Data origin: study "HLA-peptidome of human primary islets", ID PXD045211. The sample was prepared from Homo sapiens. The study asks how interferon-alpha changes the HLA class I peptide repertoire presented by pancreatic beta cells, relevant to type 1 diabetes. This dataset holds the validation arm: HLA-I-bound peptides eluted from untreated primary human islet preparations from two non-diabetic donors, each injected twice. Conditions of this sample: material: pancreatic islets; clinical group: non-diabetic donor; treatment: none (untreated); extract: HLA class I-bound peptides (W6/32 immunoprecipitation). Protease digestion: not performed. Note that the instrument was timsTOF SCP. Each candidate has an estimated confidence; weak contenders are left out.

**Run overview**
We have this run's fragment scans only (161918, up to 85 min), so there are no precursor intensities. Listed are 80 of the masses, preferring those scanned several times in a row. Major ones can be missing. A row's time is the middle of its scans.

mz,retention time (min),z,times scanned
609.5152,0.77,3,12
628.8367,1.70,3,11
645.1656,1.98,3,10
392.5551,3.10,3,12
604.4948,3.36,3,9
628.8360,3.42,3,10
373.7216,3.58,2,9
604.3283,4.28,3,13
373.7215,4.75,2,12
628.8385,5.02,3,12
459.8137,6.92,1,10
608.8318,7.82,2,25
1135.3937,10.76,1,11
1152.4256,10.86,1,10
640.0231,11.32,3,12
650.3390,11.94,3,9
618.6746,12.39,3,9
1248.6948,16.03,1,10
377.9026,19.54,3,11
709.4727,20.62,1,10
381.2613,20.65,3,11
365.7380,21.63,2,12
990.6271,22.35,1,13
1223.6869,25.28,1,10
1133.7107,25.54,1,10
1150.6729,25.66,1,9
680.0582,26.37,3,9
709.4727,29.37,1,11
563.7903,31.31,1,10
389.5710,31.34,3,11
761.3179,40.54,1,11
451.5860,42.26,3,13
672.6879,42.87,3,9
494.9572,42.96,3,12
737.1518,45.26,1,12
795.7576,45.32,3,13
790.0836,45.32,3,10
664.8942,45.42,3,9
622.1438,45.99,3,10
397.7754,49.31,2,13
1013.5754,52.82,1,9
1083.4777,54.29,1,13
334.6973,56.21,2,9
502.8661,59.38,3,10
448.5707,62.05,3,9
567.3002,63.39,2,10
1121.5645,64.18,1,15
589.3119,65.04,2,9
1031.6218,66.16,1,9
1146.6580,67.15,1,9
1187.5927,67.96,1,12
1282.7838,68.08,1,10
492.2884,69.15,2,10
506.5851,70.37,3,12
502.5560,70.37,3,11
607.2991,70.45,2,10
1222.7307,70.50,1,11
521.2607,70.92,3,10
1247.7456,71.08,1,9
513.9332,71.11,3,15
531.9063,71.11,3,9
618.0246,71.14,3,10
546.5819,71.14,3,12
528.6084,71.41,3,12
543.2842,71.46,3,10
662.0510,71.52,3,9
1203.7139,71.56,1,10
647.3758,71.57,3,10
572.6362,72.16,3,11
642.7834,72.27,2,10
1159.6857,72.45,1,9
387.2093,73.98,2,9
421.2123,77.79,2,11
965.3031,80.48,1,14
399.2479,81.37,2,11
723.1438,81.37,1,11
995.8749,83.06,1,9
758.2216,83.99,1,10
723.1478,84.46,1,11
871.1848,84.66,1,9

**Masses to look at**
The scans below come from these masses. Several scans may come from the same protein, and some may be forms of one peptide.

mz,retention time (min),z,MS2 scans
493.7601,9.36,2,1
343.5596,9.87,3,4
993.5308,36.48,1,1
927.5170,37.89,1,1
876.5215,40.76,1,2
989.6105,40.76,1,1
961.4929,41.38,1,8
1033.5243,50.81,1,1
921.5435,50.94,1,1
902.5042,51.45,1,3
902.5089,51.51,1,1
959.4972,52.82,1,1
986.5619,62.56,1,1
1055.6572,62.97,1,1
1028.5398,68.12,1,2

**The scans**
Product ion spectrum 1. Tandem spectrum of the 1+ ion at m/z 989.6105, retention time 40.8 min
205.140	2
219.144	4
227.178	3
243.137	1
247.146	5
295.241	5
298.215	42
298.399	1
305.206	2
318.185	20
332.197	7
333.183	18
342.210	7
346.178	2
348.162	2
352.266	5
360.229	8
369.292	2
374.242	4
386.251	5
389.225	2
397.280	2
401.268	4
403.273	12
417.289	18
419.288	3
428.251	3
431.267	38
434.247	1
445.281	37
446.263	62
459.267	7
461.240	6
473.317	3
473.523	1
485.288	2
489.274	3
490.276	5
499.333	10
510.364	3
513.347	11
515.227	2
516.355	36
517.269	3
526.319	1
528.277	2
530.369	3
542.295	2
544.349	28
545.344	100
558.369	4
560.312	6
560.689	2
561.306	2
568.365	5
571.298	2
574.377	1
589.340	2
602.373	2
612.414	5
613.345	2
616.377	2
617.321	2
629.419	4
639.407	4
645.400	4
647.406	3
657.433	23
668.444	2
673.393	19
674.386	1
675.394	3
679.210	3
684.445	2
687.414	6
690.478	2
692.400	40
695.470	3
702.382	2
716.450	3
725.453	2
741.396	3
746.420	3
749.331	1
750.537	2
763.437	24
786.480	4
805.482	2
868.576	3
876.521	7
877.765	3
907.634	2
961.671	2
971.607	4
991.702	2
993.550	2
Candidate: IIAFVLEGK (very strong)
Source protein: Trans-Golgi network integral membrane protein 2 (TGOLN2, O43493)
Ion assignments:
545.34: y5
446.26: y4
298.22: b3
692.40: y6
431.27: int(IAFV)
445.28: b4
516.36: a5
544.35: b5
763.44: y7
657.43: b6
318.19: int(AFV)
417.29: a4
333.18: y3
360.23: int(FVL)
876.52: y8
332.20: int(IAF)
247.15: int(FV)
786.48: b7
971.61: prec-H2O
227.18: b2
428.25: y4-H2O
746.42: y7-NH3
489.27: int(FVLE)
674.39: y6-H2O
243.14: int(LE)

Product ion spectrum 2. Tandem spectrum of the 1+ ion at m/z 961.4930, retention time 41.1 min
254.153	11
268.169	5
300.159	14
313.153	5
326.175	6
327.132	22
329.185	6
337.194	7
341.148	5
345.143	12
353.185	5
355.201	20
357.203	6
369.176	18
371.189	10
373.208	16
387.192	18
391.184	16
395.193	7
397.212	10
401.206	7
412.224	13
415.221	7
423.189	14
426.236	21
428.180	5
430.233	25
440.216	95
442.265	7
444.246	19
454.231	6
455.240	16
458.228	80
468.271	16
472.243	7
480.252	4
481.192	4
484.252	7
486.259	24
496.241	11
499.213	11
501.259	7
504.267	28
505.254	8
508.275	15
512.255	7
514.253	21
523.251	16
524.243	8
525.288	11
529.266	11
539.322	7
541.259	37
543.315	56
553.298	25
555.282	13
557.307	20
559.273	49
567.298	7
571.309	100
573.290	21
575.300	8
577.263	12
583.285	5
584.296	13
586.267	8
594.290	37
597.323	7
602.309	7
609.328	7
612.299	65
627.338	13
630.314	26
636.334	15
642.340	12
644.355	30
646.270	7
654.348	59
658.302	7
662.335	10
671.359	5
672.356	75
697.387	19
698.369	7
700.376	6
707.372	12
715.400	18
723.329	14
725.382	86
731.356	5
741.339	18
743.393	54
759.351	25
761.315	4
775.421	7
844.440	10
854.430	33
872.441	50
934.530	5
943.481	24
Candidate: GEISALTAEA (very strong)
Source protein: DNA-binding protein inhibitor ID-1 (ID1, P41134)
Ion assignments:
571.31: b6
440.22: b5-H2O
725.38: b8-H2O
458.23: b5
672.36: b7
654.35: b7-H2O
543.32: a6
743.39: b8
872.44: b9
854.43: b9-H2O
644.36: a7
504.27: y5
430.23: a5
553.30: b6-H2O
943.48: prec-H2O
486.26: y5-H2O
387.19: b4
715.40: a8
373.21: int(SALT)
391.18: y4
300.16: b3
662.34: y7
844.44: a9
575.30: y6
415.22: int(LTAE)
401.21: int(EISA)
775.42: y8

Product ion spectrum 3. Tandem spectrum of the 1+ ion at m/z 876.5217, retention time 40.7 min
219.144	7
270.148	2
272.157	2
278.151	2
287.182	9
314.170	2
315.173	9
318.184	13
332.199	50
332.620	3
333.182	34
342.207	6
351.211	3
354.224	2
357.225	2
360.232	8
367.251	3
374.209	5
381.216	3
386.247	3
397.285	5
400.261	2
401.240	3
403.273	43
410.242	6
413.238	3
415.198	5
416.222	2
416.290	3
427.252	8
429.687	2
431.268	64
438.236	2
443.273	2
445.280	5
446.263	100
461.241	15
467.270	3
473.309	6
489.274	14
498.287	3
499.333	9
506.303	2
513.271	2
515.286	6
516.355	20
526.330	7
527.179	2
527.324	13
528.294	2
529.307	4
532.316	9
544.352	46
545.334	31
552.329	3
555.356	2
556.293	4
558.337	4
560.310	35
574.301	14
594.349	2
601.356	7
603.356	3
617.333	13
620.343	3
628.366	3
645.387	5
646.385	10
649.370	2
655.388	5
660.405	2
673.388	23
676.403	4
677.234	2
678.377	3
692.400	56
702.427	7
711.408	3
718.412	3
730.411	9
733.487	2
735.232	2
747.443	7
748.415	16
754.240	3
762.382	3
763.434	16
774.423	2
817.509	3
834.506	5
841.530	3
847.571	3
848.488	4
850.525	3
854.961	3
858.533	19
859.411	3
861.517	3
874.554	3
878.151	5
Against scan 1, the neutral mass is about 113.09 Da lighter. Recurring here: that scan's y3, y4, y5, y6 and y7. Moved by the same mass: scan 1's b4 to 332.20 (b3 here), b5 to 431.27 (b4 here), b6 to 544.35 (b5 here), b7 to 673.39 (b6 here).
Candidate: IAFVLEGK (very strong)
Source protein: Trans-Golgi network integral membrane protein 2 (TGOLN2, O43493)
Ion assignments:
446.26: y4
431.27: b4
692.40: y6
332.20: b3
544.35: b5
403.27: a4
333.18: y3
545.33: y5
673.39: b6
516.36: a5
763.43: y7
489.27: int(FVLE)
527.32: y5-H2O
318.18: int(AFV)
315.17: y3-H2O
730.41: b7
360.23: int(FVL)
702.43: a7
342.21: int(VLE)
655.39: b6-H2O

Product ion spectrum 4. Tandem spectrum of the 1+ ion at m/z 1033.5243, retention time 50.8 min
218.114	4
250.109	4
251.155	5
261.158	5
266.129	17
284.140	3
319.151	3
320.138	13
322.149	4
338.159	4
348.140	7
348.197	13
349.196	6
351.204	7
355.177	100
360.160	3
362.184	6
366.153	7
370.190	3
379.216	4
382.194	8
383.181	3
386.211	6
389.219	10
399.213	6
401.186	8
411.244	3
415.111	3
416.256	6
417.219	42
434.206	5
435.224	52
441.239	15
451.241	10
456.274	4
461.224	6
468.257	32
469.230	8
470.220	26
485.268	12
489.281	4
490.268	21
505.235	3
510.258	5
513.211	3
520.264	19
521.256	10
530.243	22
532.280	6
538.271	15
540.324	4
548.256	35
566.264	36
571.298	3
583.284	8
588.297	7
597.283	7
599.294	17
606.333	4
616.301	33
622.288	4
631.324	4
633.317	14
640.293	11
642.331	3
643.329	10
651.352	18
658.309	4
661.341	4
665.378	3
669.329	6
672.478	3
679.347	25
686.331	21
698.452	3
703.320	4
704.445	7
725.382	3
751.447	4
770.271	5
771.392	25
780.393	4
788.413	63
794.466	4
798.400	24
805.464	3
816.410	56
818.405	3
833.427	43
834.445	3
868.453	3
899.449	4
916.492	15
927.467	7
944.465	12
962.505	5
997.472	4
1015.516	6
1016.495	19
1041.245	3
Candidate: SLFSMLHQA (very strong)
Source protein: Cytoplasmic dynein 1 heavy chain 1 (DYNC1H1, Q14204)
Ion assignments:
355.18: y3
788.41: a7
816.41: b7
435.22: b4
417.22: b4-H2O
566.26: b5
548.26: b5-H2O
468.26: y4
679.35: b6
798.40: b7-H2O
686.33: y6
1016.50: prec-NH3
651.35: a6
599.29: y5
266.13: int(HQ)
538.27: a5
348.20: b3
944.47: b8
382.19: int(MLH)
469.23: int(SMLH)
348.14: int(FSM-H2O)
366.15: int(FSM)
1015.52: prec-H2O
349.20: b3 isotope
251.16: int(LH)
261.16: int(LF)
510.26: int(MLHQ)
661.34: b6-H2O
218.11: y2

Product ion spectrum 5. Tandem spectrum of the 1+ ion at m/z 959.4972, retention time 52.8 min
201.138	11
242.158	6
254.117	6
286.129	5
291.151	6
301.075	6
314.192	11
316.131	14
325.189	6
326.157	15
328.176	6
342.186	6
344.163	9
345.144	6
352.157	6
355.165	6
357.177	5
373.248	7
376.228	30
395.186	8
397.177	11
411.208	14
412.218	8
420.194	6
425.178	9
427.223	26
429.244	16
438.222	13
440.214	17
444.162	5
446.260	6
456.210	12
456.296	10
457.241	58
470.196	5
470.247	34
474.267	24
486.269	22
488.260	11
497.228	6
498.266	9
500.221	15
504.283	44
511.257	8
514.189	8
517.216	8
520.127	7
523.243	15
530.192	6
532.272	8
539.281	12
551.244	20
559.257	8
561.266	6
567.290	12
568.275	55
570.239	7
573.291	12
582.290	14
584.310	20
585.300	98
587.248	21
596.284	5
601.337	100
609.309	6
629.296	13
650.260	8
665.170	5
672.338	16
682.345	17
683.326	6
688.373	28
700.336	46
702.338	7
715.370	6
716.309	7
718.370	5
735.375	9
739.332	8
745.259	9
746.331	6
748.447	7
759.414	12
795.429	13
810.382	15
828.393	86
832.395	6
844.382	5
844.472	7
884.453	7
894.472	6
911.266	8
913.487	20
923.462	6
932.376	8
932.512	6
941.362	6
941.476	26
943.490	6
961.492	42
Candidate: EAASPMLQI (very strong)
Source protein: Cytoplasmic dynein 1 heavy chain 1 (DYNC1H1, Q14204)
Ion assignments:
601.34: y5
828.39: b8
700.34: b7
504.28: y4
470.25: int(PMLQ)
688.37: y6
941.48: prec-H2O
486.27: y4-H2O
587.25: b6
584.31: y5-NH3
672.34: a7
810.38: b8-H2O
316.13: int(SPM)
456.21: b5
759.41: y7
559.26: a6
373.25: y3
342.19: int(PML)

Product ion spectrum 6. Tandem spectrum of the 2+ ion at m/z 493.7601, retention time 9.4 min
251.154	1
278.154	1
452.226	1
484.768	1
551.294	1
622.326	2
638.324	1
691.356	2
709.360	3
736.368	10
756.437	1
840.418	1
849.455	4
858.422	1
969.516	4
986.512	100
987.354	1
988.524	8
Candidate: HINSVSAMK (very strong)
Source protein: Cytoplasmic dynein 1 heavy chain 1 (DYNC1H1, Q14204)
Ion assignments:
986.51: prec
736.37: y7
849.46: y8
709.36: b7
691.36: b7-H2O
622.33: y6
278.15: y2
452.23: b4
638.32: b6
251.15: b2
840.42: b8
551.29: b5

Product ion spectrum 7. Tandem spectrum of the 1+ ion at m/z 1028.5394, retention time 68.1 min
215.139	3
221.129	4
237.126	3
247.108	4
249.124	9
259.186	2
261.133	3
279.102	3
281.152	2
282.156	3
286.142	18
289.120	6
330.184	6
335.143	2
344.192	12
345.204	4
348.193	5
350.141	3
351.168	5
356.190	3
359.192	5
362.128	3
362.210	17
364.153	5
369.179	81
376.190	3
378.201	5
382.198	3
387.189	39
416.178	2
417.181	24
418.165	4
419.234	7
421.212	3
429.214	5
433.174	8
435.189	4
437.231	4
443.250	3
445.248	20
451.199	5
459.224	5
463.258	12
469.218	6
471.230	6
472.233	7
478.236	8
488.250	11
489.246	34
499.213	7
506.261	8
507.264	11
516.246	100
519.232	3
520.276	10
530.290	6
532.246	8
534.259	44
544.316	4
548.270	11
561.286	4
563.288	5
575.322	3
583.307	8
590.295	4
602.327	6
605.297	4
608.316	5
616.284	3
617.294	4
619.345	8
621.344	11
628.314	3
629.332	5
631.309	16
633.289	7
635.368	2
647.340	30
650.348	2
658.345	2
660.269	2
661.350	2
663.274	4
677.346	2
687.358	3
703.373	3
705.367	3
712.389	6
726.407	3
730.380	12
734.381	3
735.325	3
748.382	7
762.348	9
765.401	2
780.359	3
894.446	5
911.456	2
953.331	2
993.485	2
Candidate: DAVTFITYV (very strong)
Source protein: Cytoplasmic dynein 1 heavy chain 1 (DYNC1H1, Q14204)
Ion assignments:
516.25: b5-H2O
369.18: b4-H2O
534.26: b5
387.19: b4
647.34: b6
286.14: b3
362.21: int(TFI)
463.26: int(TFIT)
730.38: b7-H2O
506.26: a5
619.35: a6
419.23: int(AVTF)
748.38: b7
330.18: int(VTF-H2O)
629.33: b6-H2O
348.19: int(VTF)
378.20: int(ITY)
359.19: a4
382.20: y3
911.46: b8
281.15: y2

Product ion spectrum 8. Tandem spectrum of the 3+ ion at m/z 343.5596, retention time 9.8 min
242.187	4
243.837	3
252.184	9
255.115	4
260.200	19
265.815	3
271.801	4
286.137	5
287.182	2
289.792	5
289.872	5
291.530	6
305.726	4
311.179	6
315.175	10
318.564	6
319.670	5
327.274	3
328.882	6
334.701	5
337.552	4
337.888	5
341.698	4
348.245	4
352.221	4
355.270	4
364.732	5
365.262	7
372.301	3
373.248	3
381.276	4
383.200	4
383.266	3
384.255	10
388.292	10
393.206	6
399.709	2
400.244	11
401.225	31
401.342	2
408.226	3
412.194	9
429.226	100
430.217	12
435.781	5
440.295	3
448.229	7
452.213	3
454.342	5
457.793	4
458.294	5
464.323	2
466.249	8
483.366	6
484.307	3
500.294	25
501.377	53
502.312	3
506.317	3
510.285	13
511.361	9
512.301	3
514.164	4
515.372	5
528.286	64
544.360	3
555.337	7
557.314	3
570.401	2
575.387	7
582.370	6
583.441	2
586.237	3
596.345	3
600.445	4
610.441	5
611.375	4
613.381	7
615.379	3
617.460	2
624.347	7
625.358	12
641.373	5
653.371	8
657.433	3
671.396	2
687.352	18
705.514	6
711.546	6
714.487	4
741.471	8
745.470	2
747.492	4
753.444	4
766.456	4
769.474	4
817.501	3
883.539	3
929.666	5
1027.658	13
Candidate: RTGNVLKLK (very strong)
Source protein: Cytoplasmic dynein 1 heavy chain 1 (DYNC1H1, Q14204)
Ion assignments:
429.23: b4
528.29: b5
501.38: y4
401.23: a4
500.29: a5
260.20: y2
510.29: b5-H2O
315.18: b3
388.29: y3
412.19: b4-NH3
741.47: a7
624.35: b6-NH3
613.38: a6
483.37: y4-H2O
641.37: b6
337.89: prec-NH3(3+)
454.34: int(VLKL)
714.49: y6
242.19: y2-H2O
769.47: b7
355.27: int(LKL)
337.55: prec-H2O(3+)
600.45: y5
287.18: a3

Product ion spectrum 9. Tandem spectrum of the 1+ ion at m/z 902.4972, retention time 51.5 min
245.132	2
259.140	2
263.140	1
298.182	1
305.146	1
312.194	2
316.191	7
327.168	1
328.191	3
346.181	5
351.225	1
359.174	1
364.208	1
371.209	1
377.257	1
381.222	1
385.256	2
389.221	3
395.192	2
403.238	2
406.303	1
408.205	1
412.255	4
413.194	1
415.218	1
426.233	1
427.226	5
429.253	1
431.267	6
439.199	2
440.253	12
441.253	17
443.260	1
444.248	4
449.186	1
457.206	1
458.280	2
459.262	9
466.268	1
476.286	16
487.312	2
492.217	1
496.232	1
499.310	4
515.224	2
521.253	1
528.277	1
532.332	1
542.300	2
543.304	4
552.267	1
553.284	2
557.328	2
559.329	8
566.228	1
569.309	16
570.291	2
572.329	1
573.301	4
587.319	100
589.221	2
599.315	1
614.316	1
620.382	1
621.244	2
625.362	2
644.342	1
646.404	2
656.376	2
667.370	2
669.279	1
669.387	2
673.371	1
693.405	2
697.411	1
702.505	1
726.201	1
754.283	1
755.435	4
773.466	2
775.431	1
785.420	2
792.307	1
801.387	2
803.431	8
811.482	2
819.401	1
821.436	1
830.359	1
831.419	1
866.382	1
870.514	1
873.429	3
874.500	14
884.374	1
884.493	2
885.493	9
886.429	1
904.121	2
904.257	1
Candidate: FPTLQPTV (very strong)
Source protein: Lethal(2) giant larvae protein homolog 1 (LLGL1, Q15334)
Ion assignments:
587.32: b5
441.25: b4-H2O
569.31: b5-H2O
440.25: int(PTLQ)
459.26: b4
885.49: prec-NH3
559.33: a5
316.19: y3
431.27: a4
346.18: b3
427.23: y4-NH3
755.44: y7
444.25: y4
785.42: b7
312.19: int(PTL)
245.13: b2
884.49: prec-H2O
557.33: y5
667.37: b6-NH3
570.29: b5-NH3
426.23: y4-H2O
327.17: int(QPT)
298.18: y3-H2O

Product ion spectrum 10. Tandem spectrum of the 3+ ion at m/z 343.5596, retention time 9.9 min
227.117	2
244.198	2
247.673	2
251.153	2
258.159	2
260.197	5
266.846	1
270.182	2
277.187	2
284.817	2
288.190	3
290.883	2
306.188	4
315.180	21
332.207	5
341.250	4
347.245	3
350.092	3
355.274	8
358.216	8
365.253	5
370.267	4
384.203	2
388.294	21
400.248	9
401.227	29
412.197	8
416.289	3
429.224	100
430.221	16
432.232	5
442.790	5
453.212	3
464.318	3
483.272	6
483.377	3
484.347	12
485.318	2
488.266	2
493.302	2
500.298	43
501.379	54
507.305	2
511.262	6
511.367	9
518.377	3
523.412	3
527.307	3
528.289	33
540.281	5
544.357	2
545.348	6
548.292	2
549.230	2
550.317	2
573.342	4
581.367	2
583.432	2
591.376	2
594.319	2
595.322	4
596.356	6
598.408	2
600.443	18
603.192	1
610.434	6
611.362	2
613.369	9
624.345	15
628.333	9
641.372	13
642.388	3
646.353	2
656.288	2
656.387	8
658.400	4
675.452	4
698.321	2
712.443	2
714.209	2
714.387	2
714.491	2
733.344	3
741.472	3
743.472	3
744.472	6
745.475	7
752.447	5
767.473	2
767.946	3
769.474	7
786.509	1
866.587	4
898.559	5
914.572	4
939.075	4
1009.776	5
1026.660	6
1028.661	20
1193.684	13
Same precursor as scan 8 and at about the same time. Recurring here: that scan's b5, b6, b7, y2, y3, y4, y5 and y6.
Candidate: RTGNVLKLK (very strong)
Source protein: Cytoplasmic dynein 1 heavy chain 1 (DYNC1H1, Q14204)
Ion assignments:
429.22: b4
501.38: y4
500.30: a5
528.29: b5
401.23: a4
388.29: y3
315.18: b3
1028.66: prec
600.44: y5
430.22: b4 isotope
624.35: b6-NH3
641.37: b6
484.35: y4-NH3
412.20: b4-NH3
355.27: int(LKL)
769.47: b7
511.26: b5-NH3
260.20: y2
752.45: b7-NH3
741.47: a7
714.49: y6
258.16: b2

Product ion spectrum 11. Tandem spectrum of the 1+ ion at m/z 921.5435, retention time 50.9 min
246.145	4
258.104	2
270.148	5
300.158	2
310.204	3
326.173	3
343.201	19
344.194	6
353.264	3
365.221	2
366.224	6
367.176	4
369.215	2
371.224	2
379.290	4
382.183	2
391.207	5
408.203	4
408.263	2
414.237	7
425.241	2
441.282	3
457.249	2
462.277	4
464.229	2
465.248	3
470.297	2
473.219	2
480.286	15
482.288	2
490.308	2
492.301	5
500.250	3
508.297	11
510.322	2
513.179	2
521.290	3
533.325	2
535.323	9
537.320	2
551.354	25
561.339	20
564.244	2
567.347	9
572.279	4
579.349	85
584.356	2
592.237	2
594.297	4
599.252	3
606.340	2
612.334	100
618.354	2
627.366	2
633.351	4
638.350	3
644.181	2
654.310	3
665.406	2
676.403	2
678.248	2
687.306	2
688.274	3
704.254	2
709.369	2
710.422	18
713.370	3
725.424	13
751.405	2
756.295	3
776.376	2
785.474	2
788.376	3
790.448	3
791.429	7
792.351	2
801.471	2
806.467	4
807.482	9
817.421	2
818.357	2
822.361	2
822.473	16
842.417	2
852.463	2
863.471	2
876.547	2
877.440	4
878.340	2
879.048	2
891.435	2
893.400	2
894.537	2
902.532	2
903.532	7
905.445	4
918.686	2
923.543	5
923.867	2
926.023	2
Candidate: VPLPTAPNI (very strong)
Source protein: Cytoplasmic dynein 1 heavy chain 1 (DYNC1H1, Q14204)
Ion assignments:
612.33: y6
579.35: b6
551.35: a6
561.34: b6-H2O
343.20: y3
822.47: y8
480.29: int(PLPTA)
725.42: y7
414.24: y4
903.53: prec-H2O
270.15: int(PTA)
246.15: y2
790.45: b8
676.40: b7
490.31: b5-H2O

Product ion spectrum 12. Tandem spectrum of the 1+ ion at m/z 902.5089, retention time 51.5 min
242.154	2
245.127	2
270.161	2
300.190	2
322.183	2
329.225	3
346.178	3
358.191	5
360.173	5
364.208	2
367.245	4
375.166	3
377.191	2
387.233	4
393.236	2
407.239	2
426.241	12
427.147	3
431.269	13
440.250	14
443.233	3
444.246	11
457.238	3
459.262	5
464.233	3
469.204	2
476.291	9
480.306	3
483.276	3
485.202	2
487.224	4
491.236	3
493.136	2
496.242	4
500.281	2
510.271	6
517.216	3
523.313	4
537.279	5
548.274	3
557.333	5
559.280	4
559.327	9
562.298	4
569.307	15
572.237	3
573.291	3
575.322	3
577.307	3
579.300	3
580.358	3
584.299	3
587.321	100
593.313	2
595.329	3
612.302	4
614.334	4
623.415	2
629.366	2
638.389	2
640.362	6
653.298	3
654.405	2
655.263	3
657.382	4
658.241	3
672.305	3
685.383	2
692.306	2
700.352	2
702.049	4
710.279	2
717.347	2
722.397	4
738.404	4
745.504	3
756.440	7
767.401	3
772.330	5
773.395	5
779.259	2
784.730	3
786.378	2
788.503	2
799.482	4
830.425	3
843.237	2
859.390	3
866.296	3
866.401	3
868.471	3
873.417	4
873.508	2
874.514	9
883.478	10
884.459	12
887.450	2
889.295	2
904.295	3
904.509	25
The same precursor as scan 9 and at about the same time. Shared peaks include that scan's b2, b3, b4, b5, y4 and y5.
Candidate: FPTLQPTV (very strong)
Source protein: Lethal(2) giant larvae protein homolog 1 (LLGL1, Q15334)
Ion assignments:
587.32: b5
569.31: b5-H2O
440.25: int(PTLQ)
431.27: a4
426.24: y4-H2O
444.25: y4
559.33: a5
640.36: y6-H2O
557.33: y5
459.26: b4
738.40: y7-NH3
346.18: b3
245.13: b2

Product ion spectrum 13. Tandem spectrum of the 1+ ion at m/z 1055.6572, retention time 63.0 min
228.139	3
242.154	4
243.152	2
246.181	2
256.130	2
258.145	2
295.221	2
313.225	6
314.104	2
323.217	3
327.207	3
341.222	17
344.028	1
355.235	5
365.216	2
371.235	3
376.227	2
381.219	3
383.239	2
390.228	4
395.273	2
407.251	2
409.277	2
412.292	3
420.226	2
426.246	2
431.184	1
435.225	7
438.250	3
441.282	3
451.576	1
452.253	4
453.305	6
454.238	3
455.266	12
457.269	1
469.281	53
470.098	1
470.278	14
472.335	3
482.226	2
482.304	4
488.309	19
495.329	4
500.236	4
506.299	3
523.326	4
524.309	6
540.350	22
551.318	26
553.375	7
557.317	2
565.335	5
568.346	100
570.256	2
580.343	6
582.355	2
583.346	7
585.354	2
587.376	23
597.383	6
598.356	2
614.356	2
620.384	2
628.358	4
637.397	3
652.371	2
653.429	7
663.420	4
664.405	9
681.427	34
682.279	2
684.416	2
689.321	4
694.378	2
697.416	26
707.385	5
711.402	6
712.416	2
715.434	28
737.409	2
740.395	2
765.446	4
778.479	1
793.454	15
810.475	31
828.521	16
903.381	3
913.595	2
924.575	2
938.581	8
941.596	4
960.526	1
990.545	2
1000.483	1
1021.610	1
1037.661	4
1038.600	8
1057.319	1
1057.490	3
Candidate: NLLQVLEKV (very strong)
Source protein: Keratin, type II cytoskeletal 80 (KRT80, Q6KB66) (or a close relative), a common contaminant
Ion assignments:
568.35: b5
469.28: b4
681.43: b6
810.48: b7
715.43: y6
697.42: y6-H2O
551.32: b5-NH3
587.38: y5
540.35: a5
488.31: y4
341.22: b3
828.52: y7
793.45: b7-NH3
470.28: b4 isotope
664.41: b6-NH3
1038.60: prec-NH3
938.58: b8
653.43: a6
313.23: a3
355.24: int(LLQ)
452.25: b4-NH3
663.42: b6-H2O
941.60: y8
242.15: int(LQ)
371.24: int(LEK)
441.28: a4
228.14: b2
246.18: y2
258.15: int(EK)
924.58: y8-NH3

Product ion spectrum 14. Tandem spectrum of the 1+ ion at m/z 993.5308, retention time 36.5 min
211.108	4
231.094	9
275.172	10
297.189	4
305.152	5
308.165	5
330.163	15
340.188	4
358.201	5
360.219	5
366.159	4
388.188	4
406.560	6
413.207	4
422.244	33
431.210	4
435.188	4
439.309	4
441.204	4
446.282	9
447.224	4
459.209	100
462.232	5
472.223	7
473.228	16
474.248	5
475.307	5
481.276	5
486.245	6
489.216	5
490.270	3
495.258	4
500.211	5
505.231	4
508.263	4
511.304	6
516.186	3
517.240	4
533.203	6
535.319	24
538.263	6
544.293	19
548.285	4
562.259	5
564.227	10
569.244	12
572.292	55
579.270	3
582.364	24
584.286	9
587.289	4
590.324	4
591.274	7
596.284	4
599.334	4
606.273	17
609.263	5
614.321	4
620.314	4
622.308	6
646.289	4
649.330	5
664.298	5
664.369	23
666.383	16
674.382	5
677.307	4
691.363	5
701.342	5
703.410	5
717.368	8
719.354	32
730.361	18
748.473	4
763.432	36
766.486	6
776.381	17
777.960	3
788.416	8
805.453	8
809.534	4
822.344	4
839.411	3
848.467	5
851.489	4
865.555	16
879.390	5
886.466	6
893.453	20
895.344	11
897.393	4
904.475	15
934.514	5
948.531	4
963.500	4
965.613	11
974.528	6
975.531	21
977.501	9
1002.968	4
Candidate: TEVEIFGKA (very strong)
Source protein: Cytoplasmic dynein 1 heavy chain 1 (DYNC1H1, Q14204)
Ion assignments:
459.21: b4
572.29: b5
763.43: y7
422.24: y4
719.35: b6
535.32: y5
664.37: y6
975.53: prec-H2O
544.29: a5
776.38: b7
330.16: b3
904.48: b8
275.17: y3
446.28: int(IFGK)
231.09: b2
886.47: b8-H2O
691.36: a6
701.34: b6-H2O
431.21: a4
447.22: int(EIFG)
441.20: b4-H2O

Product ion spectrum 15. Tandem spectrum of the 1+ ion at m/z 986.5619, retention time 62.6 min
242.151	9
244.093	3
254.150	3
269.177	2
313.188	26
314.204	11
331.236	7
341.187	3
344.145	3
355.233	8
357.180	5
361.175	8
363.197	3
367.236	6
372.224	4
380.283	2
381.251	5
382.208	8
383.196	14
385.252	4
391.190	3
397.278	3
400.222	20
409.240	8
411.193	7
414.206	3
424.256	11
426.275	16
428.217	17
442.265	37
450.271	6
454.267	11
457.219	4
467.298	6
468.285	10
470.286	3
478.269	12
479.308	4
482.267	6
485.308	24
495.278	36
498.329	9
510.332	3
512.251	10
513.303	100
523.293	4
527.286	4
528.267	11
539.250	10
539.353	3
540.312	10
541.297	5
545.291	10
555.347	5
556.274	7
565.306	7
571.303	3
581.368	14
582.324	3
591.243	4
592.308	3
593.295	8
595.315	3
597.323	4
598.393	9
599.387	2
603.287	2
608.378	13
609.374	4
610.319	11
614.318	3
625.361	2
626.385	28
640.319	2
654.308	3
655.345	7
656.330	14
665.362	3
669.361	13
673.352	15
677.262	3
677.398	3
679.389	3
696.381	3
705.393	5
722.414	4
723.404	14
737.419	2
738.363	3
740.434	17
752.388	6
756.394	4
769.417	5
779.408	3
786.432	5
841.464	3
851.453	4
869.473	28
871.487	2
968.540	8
Candidate: SLLQALNEV (very strong)
Source protein: Cytoplasmic dynein 1 heavy chain 1 (DYNC1H1, Q14204)
Ion assignments:
513.30: b5
442.27: b4
869.47: b8
626.39: b6
313.19: int(LQA)
485.31: a5
740.43: b7
428.22: int(ALNE)
426.28: int(LLQA)
673.35: y6
723.40: b7-NH3
656.33: y6-NH3
608.38: b6-H2O
314.20: b3
528.27: y5-NH3
424.26: b4-H2O
545.29: y5
242.15: int(LQ)
598.39: a6
968.54: prec-H2O
361.18: y3
355.23: int(LLQ)
655.35: y6-H2O
769.42: y7-NH3
786.43: y7
357.18: int(LNE)
527.29: y5-H2O
722.41: b7-H2O
851.45: b8-H2O
609.37: b6-H2O isotope
244.09: int(NE)
599.39: a6 isotope

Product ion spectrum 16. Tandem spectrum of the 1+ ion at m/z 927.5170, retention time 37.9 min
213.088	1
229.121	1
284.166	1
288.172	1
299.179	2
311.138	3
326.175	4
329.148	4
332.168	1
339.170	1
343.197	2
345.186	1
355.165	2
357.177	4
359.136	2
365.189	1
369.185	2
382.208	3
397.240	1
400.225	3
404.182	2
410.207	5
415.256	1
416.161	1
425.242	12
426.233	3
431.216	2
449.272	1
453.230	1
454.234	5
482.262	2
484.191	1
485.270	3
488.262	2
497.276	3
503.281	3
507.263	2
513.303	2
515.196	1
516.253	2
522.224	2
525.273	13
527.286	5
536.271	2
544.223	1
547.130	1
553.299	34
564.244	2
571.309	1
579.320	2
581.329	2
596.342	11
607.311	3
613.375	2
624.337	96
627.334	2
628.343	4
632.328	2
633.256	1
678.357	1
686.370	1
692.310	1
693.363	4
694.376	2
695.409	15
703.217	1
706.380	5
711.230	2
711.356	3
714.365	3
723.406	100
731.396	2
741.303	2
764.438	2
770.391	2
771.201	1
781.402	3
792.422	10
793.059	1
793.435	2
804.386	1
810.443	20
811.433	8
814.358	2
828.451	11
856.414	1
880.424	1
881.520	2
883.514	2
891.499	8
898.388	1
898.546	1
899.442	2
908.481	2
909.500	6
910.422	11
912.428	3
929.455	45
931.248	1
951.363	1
Candidate: VPVEQAVSV (very strong)
Source protein: Lethal(2) giant larvae protein homolog 1 (LLGL1, Q15334)
Ion assignments:
723.41: b7
624.34: b6
553.30: b5
810.44: b8
695.41: a7
525.27: int(PVEQA)
425.24: b4
828.45: y8
596.34: a6
792.42: b8-H2O
811.43: b8 isotope
909.50: prec-H2O
706.38: b7-NH3
454.23: int(PVEQ)
329.15: int(EQA)
357.18: int(VEQ)
326.18: int(PVE)
485.27: y5-H2O
503.28: y5
311.14: int(EQA-H2O)
714.37: y7-NH3
607.31: b6-NH3
632.33: y6
793.44: b8-H2O isotope
536.27: b5-NH3
731.40: y7
339.17: int(VEQ-H2O)
397.24: a4
229.12: int(VE)

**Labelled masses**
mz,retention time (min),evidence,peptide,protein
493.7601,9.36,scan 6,HINSVSAMK,DYNC1H1
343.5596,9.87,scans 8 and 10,RTGNVLKLK,DYNC1H1
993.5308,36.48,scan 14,TEVEIFGKA,DYNC1H1
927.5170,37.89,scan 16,VPVEQAVSV,LLGL1
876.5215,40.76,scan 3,IAFVLEGK,TGOLN2
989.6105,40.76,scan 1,IIAFVLEGK,TGOLN2
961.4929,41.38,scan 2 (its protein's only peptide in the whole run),GEISALTAEA,ID1 (rests on one peptide)
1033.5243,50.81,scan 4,SLFSMLHQA,DYNC1H1
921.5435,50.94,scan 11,VPLPTAPNI,DYNC1H1
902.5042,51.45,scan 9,FPTLQPTV,LLGL1
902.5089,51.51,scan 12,FPTLQPTV,LLGL1
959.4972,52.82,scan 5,EAASPMLQI,DYNC1H1
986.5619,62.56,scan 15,SLLQALNEV,DYNC1H1
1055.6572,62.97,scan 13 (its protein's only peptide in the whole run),NLLQVLEKV,"KRT80 (or a close relative), a contaminant (rests on one peptide)"
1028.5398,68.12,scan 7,DAVTFITYV,DYNC1H1

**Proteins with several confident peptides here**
- Scans 1 and 3: 2 peptides of Trans-Golgi network integral membrane protein 2 (TGOLN2, O43493). These scans cover residues 409-417 of its 437 residues.
- Scans 4, 5, 6, 7, 8, 10, 11, 14 and 15: 8 peptides of Cytoplasmic dynein 1 heavy chain 1 (DYNC1H1, Q14204). These scans cover residues 728-736, 1165-1173, 1500-1508, 1722-1730, 2407-2415, 2457-2465, 2524-2532 and 3748-3756 of its 4646 residues.
- Scans 9, 12 and 16: 2 peptides of Lethal(2) giant larvae protein homolog 1 (LLGL1, Q15334). These scans cover residues 271-278 and 546-554 of its 1064 residues.